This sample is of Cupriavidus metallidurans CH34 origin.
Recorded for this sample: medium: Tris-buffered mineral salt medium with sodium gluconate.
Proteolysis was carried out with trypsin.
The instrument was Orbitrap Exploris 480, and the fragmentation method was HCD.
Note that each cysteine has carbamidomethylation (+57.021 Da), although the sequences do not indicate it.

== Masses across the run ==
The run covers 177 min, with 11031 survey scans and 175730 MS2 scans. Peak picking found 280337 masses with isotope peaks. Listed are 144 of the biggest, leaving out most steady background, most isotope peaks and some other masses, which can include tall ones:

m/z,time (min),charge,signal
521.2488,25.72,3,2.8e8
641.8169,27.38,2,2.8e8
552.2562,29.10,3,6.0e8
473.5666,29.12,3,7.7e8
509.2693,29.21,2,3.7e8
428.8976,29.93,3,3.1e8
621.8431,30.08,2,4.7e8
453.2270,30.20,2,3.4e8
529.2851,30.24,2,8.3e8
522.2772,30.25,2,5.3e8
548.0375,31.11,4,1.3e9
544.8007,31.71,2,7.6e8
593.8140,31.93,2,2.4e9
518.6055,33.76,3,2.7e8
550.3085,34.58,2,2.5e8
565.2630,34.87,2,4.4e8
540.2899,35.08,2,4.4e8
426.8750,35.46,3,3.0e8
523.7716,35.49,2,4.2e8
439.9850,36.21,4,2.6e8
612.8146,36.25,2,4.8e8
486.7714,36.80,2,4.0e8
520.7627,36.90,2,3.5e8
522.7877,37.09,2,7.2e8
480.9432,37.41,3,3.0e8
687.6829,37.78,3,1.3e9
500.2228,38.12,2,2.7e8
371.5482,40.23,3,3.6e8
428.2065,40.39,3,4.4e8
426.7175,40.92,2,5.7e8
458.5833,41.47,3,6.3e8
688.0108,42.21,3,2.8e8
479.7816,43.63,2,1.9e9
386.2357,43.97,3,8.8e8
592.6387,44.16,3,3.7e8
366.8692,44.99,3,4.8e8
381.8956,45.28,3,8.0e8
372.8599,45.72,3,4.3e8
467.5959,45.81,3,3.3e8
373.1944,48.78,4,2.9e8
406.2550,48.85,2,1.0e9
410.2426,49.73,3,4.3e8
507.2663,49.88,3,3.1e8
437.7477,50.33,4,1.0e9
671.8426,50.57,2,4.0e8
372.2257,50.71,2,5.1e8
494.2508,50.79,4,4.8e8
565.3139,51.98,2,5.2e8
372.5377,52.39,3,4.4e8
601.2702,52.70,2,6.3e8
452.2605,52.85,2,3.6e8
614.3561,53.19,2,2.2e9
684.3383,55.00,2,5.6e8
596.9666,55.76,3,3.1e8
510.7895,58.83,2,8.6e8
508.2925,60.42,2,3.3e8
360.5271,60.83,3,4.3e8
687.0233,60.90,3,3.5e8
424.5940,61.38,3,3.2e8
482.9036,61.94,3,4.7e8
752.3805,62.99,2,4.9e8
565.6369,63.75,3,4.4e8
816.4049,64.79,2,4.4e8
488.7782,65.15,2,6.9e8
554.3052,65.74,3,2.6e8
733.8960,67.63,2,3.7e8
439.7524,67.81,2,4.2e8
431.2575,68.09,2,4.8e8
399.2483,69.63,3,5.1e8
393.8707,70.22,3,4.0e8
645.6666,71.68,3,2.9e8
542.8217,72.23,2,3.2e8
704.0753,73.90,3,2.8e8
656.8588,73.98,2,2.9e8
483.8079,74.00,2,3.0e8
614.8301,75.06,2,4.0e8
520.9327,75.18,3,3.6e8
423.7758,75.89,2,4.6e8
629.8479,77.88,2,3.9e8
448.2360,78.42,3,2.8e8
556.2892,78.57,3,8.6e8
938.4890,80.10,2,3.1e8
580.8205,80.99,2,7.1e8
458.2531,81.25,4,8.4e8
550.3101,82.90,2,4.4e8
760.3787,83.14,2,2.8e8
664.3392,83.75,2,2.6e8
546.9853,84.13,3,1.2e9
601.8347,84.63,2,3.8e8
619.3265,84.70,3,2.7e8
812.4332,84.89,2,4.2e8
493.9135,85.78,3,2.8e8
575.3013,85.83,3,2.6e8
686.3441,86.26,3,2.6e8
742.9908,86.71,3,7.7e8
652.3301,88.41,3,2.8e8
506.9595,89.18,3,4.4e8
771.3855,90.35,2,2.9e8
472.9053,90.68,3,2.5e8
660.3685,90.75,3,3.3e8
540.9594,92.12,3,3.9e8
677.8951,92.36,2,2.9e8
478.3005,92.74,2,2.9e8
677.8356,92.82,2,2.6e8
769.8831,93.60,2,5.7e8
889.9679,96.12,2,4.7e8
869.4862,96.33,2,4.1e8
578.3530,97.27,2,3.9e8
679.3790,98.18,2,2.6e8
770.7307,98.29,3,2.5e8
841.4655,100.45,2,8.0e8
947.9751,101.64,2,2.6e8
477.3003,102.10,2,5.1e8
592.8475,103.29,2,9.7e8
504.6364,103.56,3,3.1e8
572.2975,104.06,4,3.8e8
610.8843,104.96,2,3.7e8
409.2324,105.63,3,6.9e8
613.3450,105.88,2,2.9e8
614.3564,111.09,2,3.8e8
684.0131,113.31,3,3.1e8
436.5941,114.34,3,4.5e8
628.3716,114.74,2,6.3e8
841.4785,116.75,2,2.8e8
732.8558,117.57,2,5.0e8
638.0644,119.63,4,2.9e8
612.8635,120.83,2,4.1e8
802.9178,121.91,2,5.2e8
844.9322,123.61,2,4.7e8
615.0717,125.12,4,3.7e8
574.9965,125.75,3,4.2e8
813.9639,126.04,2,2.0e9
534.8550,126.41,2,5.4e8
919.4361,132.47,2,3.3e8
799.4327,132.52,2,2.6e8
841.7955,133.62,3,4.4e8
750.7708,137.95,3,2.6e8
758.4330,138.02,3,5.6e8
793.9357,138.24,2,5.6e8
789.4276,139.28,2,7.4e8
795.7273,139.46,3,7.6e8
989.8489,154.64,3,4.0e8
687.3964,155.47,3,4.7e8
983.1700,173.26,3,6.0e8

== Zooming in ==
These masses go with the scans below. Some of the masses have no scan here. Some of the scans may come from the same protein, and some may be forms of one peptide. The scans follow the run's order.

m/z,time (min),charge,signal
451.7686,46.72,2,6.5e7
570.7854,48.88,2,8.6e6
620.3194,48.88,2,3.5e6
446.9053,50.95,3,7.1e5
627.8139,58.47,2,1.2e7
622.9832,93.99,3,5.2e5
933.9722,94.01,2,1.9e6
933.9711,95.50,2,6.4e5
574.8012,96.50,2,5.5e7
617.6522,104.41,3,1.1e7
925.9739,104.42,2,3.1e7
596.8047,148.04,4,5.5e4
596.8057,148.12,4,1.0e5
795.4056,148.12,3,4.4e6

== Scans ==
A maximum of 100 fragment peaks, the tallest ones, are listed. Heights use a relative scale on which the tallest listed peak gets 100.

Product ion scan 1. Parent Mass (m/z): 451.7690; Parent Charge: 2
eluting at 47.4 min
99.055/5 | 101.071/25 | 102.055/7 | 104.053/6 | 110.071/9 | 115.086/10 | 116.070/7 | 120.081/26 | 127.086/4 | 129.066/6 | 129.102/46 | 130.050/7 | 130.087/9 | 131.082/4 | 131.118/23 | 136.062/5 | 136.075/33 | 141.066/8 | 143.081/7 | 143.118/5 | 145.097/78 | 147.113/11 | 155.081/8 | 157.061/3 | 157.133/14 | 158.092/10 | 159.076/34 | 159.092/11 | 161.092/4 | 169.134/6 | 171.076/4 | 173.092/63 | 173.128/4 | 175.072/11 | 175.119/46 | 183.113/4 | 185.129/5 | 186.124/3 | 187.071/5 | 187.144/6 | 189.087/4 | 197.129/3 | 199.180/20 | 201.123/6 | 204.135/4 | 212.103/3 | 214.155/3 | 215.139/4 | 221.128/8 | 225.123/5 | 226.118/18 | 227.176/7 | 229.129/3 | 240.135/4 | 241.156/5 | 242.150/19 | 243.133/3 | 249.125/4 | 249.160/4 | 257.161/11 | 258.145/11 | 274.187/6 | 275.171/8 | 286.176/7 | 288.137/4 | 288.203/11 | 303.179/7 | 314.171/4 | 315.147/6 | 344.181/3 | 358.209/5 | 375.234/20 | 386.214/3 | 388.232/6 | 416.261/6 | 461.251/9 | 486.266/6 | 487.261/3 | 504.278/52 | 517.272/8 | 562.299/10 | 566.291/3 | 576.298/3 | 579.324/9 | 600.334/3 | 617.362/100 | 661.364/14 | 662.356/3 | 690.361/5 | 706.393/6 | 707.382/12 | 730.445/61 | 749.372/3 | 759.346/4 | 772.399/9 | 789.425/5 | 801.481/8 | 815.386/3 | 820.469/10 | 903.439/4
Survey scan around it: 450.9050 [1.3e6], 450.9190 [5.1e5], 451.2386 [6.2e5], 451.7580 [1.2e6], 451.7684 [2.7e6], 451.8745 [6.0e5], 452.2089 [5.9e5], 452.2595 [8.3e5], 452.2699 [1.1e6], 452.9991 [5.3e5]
What each peak is:
- y5, 617.362
- a2, 145.097
- b2, 173.092
- y6, 730.445
- y4, 504.278
- y1, 175.119
- internal-IL-CO, 199.180
- y3, 375.234
- internal-AI-CO, 157.133
- y2-NH3, 257.161
- y1-NH3, 158.092
- b2-H2O, 155.081
- y7, 801.481
- b3, 286.176
- immonium E, 102.055
- internal-IL, 227.176
- internal-TV, 201.123
- y2, 274.187
- y4-H2O, 486.266
- internal-LE-H2O, 225.123
- internal-AI, 185.129
- y3-NH3, 358.209
- internal-TV-CO, 173.128
- internal-TV-H2O, 183.113
- internal-LE-CO, 215.139
- internal-LET, 344.181
- y5-NH3, 600.334
- internal-LE, 243.133
Top candidate: TAILETVR (0.99)
Source protein: Acetolactate synthase small subunit (ilvH, Q1LPX8)
Likely co-fragmented peptide: DATDKLQYLQR, charge 3, m/z 450.91; its peaks: b2 187.071, y2 303.179, y3 416.261, y4 579.324, y5 707.382, y6 820.469

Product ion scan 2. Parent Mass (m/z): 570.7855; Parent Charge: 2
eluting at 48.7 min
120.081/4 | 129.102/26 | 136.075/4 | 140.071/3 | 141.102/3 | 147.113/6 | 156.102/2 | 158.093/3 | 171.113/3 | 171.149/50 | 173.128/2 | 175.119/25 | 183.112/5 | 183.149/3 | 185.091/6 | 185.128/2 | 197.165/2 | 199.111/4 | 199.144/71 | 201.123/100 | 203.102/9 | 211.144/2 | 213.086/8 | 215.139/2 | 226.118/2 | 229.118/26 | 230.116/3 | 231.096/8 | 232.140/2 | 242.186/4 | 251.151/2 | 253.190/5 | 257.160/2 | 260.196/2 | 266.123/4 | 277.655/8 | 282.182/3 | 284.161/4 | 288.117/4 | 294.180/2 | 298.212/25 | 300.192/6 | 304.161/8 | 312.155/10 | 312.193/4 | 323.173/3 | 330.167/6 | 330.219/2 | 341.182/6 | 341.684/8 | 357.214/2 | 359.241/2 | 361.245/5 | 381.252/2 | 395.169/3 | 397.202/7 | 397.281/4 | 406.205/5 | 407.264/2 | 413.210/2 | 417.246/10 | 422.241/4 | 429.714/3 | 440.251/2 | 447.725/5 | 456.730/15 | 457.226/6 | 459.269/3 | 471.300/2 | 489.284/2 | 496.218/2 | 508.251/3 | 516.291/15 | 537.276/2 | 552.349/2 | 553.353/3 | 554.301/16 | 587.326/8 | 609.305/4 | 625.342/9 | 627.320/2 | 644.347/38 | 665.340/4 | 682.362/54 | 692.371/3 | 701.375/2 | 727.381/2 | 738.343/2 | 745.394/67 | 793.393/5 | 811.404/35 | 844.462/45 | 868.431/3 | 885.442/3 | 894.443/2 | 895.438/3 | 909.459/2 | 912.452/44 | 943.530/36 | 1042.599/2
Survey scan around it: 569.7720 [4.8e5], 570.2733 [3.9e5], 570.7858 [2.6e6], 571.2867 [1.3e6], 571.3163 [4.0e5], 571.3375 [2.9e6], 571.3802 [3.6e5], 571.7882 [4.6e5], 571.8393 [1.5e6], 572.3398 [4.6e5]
What each peak is:
- a2, 201.123
- y6, 682.362
- y8, 912.452
- y7, 811.404
- b2, 229.118
- y1, 175.119
- y4, 554.301
- y8++, 456.730
- y3, 417.246
- b3-H2O, 312.155
- y5, 625.342
- y2, 304.161
- y6++, 341.684
- y7-H2O++, 397.202
- b3, 330.167
- y7-H2O, 793.393
- y7++, 406.205
- y8-H2O++, 447.725
- internal-GAH, 266.123
- internal-TEG, 288.117
- y6-NH3, 665.340
- internal-EGAH, 395.169
- y1-NH3, 158.093
- y8-H2O, 894.443
- y4-NH3, 537.276
Top candidate: DLTEGAHIER (0.99)
Source protein: Acetolactate synthase small subunit (ilvH, Q1LPX8)

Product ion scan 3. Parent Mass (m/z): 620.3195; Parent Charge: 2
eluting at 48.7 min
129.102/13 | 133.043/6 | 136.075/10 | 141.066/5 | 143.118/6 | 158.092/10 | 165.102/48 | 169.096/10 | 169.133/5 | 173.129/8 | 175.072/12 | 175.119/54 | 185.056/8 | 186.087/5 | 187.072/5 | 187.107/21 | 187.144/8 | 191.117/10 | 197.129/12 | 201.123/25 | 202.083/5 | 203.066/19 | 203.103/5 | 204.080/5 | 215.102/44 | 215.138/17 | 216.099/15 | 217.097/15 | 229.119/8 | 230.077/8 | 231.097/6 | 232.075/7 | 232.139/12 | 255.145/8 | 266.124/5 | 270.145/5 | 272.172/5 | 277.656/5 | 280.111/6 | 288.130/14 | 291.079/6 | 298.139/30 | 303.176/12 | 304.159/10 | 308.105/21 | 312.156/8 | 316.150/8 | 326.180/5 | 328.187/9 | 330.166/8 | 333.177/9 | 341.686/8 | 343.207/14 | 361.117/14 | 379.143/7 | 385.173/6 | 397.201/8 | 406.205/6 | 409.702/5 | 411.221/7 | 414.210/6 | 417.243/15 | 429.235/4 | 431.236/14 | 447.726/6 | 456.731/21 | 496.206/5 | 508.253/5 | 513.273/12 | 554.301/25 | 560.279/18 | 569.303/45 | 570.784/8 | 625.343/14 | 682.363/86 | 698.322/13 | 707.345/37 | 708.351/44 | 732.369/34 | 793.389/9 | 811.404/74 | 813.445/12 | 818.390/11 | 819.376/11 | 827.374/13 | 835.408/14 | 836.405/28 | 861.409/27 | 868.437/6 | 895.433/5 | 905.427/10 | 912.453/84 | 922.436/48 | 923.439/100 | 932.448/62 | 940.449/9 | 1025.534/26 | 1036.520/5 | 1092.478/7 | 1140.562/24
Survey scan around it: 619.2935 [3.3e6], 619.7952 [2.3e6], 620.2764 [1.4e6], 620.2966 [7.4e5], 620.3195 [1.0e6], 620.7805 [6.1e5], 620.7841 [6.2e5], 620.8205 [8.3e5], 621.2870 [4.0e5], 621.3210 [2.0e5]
Against scan 2, this peptide measures about 99.07 Da heavier. The two peak together, so the shorter may have broken off the longer in the ion source. Recurring here: that scan's y4, y5, y6, y6++, y7, y7++, y8 and y8++. Shifted by that mass: scan 2's b2 to 328.187 (b3 here), b3 to 429.235 (b4 here).
What each peak is:
- y6, 682.363
- y8, 912.453
- y7, 811.404
- y1, 175.119
- b2, 215.102
- y9, 1025.534
- y4, 554.301
- y10, 1140.562
- y8++, 456.731
- a2, 187.107
- y3, 417.243
- y5, 625.343
- y9++, 513.273
- y1-NH3, 158.092
- y2, 304.159
- y7-H2O, 793.389
- b3, 328.187
- y10++, 570.784
- y6++, 341.686
- internal-DLT, 330.166
- internal-DLT-H2O, 312.156
- y7-H2O++, 397.201
- b4-H2O, 411.221
- y7++, 406.205
- y8-H2O++, 447.726
- internal-GAH, 266.124
- y8-NH3, 895.433
- b4, 429.235
Top candidate: VDLTEGAHIER (0.99)
Source protein: Acetolactate synthase small subunit (ilvH, Q1LPX8)

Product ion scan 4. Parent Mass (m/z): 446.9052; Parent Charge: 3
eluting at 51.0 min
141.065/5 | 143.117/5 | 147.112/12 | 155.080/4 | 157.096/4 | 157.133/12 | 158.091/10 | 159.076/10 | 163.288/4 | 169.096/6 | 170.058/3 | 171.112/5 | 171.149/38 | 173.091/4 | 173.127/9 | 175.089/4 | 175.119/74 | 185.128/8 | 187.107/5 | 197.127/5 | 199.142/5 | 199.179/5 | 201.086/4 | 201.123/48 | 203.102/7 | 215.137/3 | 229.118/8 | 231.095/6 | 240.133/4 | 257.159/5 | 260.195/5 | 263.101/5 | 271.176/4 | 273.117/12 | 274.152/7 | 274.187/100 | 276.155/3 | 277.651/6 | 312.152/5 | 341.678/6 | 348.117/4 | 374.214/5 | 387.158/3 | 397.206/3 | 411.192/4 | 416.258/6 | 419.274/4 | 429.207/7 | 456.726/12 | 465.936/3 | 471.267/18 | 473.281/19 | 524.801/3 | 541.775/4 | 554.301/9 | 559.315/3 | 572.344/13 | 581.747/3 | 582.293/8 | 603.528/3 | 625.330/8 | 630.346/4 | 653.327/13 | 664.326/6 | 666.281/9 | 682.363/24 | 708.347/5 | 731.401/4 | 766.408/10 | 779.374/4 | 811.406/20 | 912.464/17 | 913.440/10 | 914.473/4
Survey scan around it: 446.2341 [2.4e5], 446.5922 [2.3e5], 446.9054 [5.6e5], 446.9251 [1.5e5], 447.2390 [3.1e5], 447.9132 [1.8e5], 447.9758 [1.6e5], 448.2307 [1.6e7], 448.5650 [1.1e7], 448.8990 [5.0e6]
Relative to scan 3, the neutral mass is about 99.07 Da heavier. Shared peaks include scan 3's y1, y4, y5, y6, y6++, y7, y8 and y8++.
What each peak is:
- y1, 175.119
- a2, 171.149
- y6, 682.363
- y7, 811.406
- y8, 912.464
- y8++, 456.726
- y1-NH3, 158.091
- y4, 554.301
- y5, 625.330
- y4++, 277.651
- y6++, 341.678
- b2, 199.142
- y7-H2O++, 397.206
Top candidate: VVDLTEGAHIER (0.99)
Source protein: Acetolactate synthase small subunit (ilvH, Q1LPX8)
Likely co-fragmented peptide: RPQAEALVGQLR, charge 3, m/z 446.59; its peaks: y3 416.258, y4 473.281, y5 572.344, b5 582.293

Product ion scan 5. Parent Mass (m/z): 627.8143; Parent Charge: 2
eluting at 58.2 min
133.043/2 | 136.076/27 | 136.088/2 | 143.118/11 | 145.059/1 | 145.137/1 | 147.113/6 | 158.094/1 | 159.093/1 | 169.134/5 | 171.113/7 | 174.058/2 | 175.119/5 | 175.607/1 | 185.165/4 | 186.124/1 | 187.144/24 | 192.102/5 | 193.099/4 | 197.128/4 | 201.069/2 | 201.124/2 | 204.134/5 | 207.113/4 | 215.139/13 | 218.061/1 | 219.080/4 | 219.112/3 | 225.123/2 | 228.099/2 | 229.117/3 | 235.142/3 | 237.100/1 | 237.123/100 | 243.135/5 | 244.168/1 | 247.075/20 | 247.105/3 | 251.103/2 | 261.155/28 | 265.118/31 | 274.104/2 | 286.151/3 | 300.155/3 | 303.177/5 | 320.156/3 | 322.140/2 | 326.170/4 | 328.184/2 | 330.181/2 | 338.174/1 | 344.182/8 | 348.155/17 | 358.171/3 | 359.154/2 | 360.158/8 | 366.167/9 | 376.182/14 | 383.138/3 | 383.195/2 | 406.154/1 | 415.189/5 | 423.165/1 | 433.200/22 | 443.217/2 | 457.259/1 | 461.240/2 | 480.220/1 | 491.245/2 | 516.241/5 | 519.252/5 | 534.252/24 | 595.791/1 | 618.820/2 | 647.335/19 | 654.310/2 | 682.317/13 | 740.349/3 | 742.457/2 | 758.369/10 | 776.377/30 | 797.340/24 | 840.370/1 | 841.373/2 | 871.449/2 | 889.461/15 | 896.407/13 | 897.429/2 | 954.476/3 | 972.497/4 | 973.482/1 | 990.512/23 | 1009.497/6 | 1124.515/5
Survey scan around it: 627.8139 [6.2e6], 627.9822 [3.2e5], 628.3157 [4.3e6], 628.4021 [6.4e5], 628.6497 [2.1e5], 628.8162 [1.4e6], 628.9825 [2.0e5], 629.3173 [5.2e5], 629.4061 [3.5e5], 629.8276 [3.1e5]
What each peak is:
- a2, 237.123
- b2, 265.118
- y8, 776.377
- y3, 261.155
- immonium Y, 136.076
- y6, 534.252
- internal-TI-CO, 187.144
- y10, 990.512
- y5, 433.200
- y7, 647.335
- b3-H2O, 348.155
- y9, 889.461
- y4, 376.182
- internal-TI, 215.139
- y8-H2O, 758.369
- b3, 366.167
- internal-TIE, 344.182
- y1, 147.113
- y6-H2O, 516.241
- y2, 204.134
- internal-IE, 243.135
- internal-TI-H2O, 197.128
- y10-H2O, 972.497
- internal-TIE-H2O, 326.170
- y4-H2O, 358.171
- b2-H2O, 247.105
- b4-H2O, 461.240
- y9-H2O, 871.449
- internal-IE-H2O, 225.123
- internal-TGN(deam), 274.104
- y4-NH3, 359.154
- y10-NH3, 973.482
- a3, 338.174
- y2-H2O, 186.124
Top candidate: TYTIELTGN(deam)GGK (0.99)
Source protein: Acetolactate synthase small subunit (ilvH, Q1LPX8)

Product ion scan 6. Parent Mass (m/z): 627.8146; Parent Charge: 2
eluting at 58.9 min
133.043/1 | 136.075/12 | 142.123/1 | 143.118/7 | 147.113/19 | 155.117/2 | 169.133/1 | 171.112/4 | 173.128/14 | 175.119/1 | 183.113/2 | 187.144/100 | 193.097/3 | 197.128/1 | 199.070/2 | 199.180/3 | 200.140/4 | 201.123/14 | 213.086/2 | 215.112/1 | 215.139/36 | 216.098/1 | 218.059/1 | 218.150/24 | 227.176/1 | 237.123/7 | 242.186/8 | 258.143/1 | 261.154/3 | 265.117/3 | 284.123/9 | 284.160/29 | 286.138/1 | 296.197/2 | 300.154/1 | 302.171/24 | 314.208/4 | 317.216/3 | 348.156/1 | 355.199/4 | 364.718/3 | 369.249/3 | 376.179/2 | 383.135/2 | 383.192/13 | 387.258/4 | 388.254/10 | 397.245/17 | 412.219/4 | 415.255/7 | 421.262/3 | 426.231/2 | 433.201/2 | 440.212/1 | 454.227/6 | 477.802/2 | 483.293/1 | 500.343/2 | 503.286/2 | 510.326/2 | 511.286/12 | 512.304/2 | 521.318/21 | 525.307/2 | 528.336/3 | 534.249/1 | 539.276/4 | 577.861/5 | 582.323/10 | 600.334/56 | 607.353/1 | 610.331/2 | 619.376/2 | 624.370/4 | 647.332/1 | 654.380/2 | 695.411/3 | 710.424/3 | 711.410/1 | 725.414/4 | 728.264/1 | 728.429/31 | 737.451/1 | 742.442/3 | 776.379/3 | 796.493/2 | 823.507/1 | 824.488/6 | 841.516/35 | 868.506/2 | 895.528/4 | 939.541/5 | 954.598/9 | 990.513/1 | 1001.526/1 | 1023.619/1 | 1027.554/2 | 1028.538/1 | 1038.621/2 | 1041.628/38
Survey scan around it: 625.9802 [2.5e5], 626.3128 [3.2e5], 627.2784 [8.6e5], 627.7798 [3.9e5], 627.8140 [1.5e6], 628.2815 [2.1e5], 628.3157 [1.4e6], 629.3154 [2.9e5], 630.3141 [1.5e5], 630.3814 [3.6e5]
What each peak is: no ion series assigned
Top candidate: unidentified

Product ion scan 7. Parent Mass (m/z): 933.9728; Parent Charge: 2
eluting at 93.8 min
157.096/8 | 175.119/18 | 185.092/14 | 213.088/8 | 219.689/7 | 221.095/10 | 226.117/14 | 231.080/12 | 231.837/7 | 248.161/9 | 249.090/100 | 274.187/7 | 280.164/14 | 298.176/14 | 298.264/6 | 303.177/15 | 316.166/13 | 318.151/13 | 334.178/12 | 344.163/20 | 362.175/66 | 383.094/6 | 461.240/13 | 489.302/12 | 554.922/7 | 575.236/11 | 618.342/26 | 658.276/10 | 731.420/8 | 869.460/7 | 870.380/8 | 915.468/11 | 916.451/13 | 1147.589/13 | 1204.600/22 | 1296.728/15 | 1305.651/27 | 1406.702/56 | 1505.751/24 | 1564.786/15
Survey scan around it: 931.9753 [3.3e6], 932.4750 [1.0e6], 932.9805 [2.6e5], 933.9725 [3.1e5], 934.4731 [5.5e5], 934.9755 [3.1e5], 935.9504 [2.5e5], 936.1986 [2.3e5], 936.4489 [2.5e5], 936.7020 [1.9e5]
What each peak is:
- b2, 249.090
- b3, 362.175
- y13, 1406.702
- y12, 1305.651
- y5, 618.342
- y14, 1505.751
- y11, 1204.600
- b3-H2O, 344.163
- b3-CH4SO, 298.176
- b2-CH4SO, 185.092
- b4, 461.240
- y10, 1147.589
- b2-H2O, 231.080
- a3, 334.178
- y4, 489.302
- a2, 221.095
- y2, 248.161
- y6, 731.420
Top candidate: M(ox)TIVTTGSDDVIEQITK (0.99)
Source protein: Acetolactate synthase small subunit (ilvH, Q1LPX8)

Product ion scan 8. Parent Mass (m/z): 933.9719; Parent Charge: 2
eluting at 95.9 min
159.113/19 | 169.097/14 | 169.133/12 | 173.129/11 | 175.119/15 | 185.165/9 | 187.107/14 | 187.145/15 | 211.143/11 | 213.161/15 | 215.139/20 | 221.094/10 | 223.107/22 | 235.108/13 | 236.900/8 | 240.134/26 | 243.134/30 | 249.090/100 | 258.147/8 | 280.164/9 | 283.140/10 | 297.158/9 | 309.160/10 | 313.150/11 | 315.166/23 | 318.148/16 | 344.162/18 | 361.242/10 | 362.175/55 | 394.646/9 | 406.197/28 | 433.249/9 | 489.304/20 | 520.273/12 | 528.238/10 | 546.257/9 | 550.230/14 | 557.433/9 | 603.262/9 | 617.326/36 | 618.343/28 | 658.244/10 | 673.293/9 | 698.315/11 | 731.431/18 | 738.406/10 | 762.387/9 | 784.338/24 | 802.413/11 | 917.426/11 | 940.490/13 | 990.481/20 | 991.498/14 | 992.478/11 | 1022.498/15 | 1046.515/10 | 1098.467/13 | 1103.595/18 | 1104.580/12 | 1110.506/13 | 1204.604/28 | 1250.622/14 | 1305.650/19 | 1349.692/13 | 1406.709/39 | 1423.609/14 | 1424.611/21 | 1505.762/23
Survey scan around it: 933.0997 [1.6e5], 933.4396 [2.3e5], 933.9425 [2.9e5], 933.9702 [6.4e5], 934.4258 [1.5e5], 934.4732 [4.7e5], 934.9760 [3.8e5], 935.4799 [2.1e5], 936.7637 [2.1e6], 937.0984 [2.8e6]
The same precursor as scan 7, but 2 min later. The peaks in common include that scan's b3, y4, y5, y6, y11, y12, y13 and y14.
What each peak is:
- b2, 249.090
- b3, 362.175
- y13, 1406.709
- y5, 618.343
- y11, 1204.604
- y14, 1505.762
- y4, 489.304
- y12, 1305.650
- b3-H2O, 344.162
- y6, 731.431
- a2, 221.094
- y3, 361.242
Top candidate: M(ox)TIVTTGSDDVIEQITK (0.99)
Source protein: Acetolactate synthase small subunit (ilvH, Q1LPX8)

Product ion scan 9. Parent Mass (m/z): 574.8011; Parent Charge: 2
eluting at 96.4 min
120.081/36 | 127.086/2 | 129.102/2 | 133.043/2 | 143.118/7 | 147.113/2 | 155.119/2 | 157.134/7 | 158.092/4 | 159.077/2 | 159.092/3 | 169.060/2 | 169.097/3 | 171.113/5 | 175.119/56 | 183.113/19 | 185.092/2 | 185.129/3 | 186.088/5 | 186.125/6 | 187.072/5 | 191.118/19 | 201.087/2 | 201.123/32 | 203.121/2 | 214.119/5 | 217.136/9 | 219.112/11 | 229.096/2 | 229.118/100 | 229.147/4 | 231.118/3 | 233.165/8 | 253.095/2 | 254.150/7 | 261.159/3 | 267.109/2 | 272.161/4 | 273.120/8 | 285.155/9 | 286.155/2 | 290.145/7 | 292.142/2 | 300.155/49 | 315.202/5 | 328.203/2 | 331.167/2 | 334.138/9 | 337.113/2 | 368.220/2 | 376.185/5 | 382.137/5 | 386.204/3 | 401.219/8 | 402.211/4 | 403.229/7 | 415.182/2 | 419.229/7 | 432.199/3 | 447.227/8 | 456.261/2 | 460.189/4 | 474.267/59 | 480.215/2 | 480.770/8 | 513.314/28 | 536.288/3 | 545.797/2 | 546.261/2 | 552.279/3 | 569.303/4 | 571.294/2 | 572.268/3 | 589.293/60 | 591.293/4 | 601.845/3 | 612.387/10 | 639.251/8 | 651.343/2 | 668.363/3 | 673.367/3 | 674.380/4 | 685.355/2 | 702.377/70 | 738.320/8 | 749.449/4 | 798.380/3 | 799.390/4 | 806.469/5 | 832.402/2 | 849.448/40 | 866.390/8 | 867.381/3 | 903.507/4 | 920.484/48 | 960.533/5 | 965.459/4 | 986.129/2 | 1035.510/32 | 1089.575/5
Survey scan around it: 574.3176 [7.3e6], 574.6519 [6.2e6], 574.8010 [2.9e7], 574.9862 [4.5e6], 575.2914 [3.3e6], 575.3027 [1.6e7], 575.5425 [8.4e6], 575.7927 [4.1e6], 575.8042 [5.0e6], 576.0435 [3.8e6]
What each peak is:
- b2, 229.118
- y6, 702.377
- y5, 589.293
- y4, 474.267
- y1, 175.119
- b3, 300.155
- y8, 920.484
- y7, 849.448
- immonium F, 120.081
- a2, 201.123
- y9, 1035.510
- internal-AF-CO, 191.118
- internal-AF, 219.112
- internal-DAF, 334.138
- y2-NH3, 273.120
- internal-FL-CO, 233.165
- b4, 447.227
- y2, 290.145
- internal-AI-CO, 157.134
- y3, 403.229
- a4, 419.229
- internal-DA, 187.072
- internal-FLD, 376.185
- y1-NH3, 158.092
- a3, 272.161
- y3-NH3, 386.204
- y5-NH3, 572.268
- internal-AI, 185.129
- internal-FL, 261.159
- y6-NH3, 685.355
- internal-DA-CO, 159.077
- internal-DAID, 415.182
- y4-H2O, 456.261
Top candidate: LDAFLDAIDR (0.99)
Source protein: Acetolactate synthase small subunit (ilvH, Q1LPX8)
Likely co-fragmented peptide: AWEHDVQVMIEGPGHVPLQR, charge 4, m/z 575.29; its peaks: y4 513.314, b5 639.251, b6 738.320, y9 960.533, y10 1089.575

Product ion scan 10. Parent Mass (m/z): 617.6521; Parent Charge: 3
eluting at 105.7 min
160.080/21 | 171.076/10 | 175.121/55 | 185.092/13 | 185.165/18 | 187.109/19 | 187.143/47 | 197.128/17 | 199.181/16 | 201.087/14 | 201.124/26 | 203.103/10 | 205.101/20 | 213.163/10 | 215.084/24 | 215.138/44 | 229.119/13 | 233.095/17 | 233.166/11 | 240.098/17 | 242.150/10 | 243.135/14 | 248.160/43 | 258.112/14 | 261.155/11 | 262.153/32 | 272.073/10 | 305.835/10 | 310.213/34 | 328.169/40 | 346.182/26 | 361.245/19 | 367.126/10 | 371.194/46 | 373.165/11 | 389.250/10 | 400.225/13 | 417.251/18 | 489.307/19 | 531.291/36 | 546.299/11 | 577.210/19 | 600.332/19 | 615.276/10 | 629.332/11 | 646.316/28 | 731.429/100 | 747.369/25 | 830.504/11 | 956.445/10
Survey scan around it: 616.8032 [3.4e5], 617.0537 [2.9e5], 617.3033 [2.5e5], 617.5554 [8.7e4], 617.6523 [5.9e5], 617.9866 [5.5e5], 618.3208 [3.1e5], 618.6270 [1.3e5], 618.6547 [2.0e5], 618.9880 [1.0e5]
Compared with scan 8, this peptide measures about 15.99 Da lighter. Shared peaks include scan 8's y3, y4 and y6. Shifted by that mass: scan 8's b2 to 233.095, b3 to 346.182.
What each peak is:
- y6, 731.429
- internal-IEQ, 371.194
- y2, 248.160
- b3-H2O, 328.169
- b3, 346.182
- b2-H2O, 215.084
- a2, 205.101
- y3, 361.245
- y5-H2O, 600.332
- y4, 489.307
- b2, 233.095
- b5, 546.299
- y7, 830.504
- b6-H2O, 629.332
Top candidate: MTIVTTGSDDVIEQITK (0.99)
Source protein: Acetolactate synthase small subunit (ilvH, Q1LPX8)

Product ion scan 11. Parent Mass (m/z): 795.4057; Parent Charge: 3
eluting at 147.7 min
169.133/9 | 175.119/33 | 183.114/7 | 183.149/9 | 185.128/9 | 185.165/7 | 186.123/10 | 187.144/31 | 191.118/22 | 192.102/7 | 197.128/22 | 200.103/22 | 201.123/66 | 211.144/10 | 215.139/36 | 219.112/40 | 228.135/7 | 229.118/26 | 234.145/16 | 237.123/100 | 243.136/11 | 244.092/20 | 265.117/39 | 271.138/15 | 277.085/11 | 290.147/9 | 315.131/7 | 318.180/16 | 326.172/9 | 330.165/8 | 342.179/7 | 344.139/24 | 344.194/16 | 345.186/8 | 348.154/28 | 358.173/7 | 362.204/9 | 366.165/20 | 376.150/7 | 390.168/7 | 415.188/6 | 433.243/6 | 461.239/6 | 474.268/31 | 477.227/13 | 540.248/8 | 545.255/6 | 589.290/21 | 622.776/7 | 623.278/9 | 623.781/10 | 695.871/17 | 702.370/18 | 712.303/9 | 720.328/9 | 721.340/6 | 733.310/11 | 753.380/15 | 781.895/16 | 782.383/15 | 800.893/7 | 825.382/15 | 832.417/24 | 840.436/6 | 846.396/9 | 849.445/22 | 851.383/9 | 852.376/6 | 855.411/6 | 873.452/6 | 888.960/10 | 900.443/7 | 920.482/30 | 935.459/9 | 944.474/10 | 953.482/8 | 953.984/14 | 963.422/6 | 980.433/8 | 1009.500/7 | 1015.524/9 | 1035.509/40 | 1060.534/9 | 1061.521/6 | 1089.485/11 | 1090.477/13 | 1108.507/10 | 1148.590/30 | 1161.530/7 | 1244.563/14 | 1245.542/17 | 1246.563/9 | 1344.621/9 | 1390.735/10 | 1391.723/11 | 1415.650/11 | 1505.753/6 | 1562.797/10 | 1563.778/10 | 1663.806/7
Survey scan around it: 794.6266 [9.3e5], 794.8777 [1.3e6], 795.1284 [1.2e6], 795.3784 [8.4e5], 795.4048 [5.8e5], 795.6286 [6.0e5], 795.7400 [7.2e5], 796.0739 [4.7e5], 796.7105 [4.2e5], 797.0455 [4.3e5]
Relative to scan 5, the neutral mass is about 1129.58 Da heavier. Shared peaks include scan 5's b2 and b3. Shifted by that mass: that scan's y3 to 1390.735 (y13 here), y4 to 1505.753 (y14 here), y5 to 1562.797 (y15 here), y6 to 1663.806 (y16 here).
What each peak is:
- a2, 237.123
- y9, 1035.509
- b2, 265.117
- y1, 175.119
- y4, 474.268
- y10, 1148.590
- y8, 920.482
- b3-H2O, 348.154
- y16++, 832.417
- y7, 849.445
- y5, 589.290
- b3, 366.165
- y6, 702.370
- y13++, 695.871
- y15++, 781.895
- y14++, 753.380
- y18++ isotope, 953.984
- y13, 1390.735
- y17++, 888.960
- y15, 1562.797
- y18-H2O++, 944.474
- b11, 1108.507
- y2, 290.147
- y20++, 1060.534
- y18++, 953.482
- y16, 1663.806
- internal-N(deam)GGK, 358.173
- y14, 1505.753
- b4-H2O, 461.239
Top candidate: TYTIELTGN(deam)GGKLDAFLDAIDR (0.99)
Source protein: Acetolactate synthase small subunit (ilvH, Q1LPX8)

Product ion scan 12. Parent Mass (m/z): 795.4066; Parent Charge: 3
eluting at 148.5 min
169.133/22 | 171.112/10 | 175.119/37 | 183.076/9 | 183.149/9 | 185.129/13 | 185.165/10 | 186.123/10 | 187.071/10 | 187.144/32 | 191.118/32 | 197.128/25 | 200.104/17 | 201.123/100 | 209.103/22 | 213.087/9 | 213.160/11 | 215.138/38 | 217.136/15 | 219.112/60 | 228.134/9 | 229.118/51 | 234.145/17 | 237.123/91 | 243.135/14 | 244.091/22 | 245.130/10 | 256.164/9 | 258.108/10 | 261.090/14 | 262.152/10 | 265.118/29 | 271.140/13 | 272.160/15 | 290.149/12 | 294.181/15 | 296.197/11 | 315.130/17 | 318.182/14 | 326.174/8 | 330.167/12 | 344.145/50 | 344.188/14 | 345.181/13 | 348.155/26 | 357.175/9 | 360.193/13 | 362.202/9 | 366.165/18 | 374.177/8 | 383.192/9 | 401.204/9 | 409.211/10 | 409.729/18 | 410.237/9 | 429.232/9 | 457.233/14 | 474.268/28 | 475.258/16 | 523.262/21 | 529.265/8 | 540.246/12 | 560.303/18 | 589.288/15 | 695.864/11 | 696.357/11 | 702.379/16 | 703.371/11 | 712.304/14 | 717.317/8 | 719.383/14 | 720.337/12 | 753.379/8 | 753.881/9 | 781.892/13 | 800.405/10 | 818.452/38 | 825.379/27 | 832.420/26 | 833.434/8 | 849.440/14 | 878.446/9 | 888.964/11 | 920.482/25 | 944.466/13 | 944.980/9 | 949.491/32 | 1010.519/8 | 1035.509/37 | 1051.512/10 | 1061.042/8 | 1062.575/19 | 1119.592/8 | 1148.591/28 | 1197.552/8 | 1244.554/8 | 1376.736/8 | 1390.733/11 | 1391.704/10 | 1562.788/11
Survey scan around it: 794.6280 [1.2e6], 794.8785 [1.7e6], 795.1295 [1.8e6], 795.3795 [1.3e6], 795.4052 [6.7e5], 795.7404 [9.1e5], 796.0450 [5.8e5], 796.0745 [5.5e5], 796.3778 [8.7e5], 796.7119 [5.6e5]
Same precursor as scan 11. Recurring here: that scan's y10, y13, y13++, y14++, y15, y15++, y16++ and y17++.
What each peak is:
- a2, 237.123
- y1, 175.119
- y9, 1035.509
- b2, 265.118
- y10, 1148.591
- y4, 474.268
- b3-H2O, 348.155
- y16++, 832.420
- y8, 920.482
- b3, 366.165
- y6, 702.379
- y5, 589.288
- internal-LTG, 272.160
- y7, 849.440
- y4-NH3, 457.233
- y18-H2O++, 944.466
- y15++, 781.892
- y2, 290.149
- y13, 1390.733
- y17++, 888.964
- y13++, 695.864
- b6-H2O, 703.371
- y15, 1562.788
- b10, 1051.512
- y18-NH3++, 944.980
- y14++ isotope, 753.881
- internal-ELTG, 401.204
- y14++, 753.379
Top candidate: TYTIELTGN(deam)GGKLDAFLDAIDR (0.95)
Source protein: Acetolactate synthase small subunit (ilvH, Q1LPX8)

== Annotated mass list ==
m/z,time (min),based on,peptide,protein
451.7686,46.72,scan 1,TAILETVR,ilvH
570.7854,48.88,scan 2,DLTEGAHIER,ilvH
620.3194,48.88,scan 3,VDLTEGAHIER,ilvH
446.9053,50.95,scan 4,VVDLTEGAHIER,ilvH
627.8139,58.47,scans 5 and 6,TYTIELTGN(deam)GGK,ilvH
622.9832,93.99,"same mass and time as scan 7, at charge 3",M(ox)TIVTTGSDDVIEQITK,ilvH
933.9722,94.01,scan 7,M(ox)TIVTTGSDDVIEQITK,ilvH
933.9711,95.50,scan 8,M(ox)TIVTTGSDDVIEQITK,ilvH
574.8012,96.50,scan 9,LDAFLDAIDR,ilvH
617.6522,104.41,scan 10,MTIVTTGSDDVIEQITK,ilvH
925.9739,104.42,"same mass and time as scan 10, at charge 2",MTIVTTGSDDVIEQITK,ilvH
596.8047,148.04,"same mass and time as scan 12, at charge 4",TYTIELTGN(deam)GGKLDAFLDAIDR,ilvH
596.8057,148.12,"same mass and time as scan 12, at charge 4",TYTIELTGN(deam)GGKLDAFLDAIDR,ilvH
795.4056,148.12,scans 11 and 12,TYTIELTGN(deam)GGKLDAFLDAIDR,ilvH

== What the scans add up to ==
- Scans 1, 2, 3, 4, 5, 7, 8, 9, 10, 11 and 12: 8 peptides of Acetolactate synthase small subunit (ilvH, Q1LPX8). These scans cover residues 46-62, 73-84 and 119-148 of its 163 residues.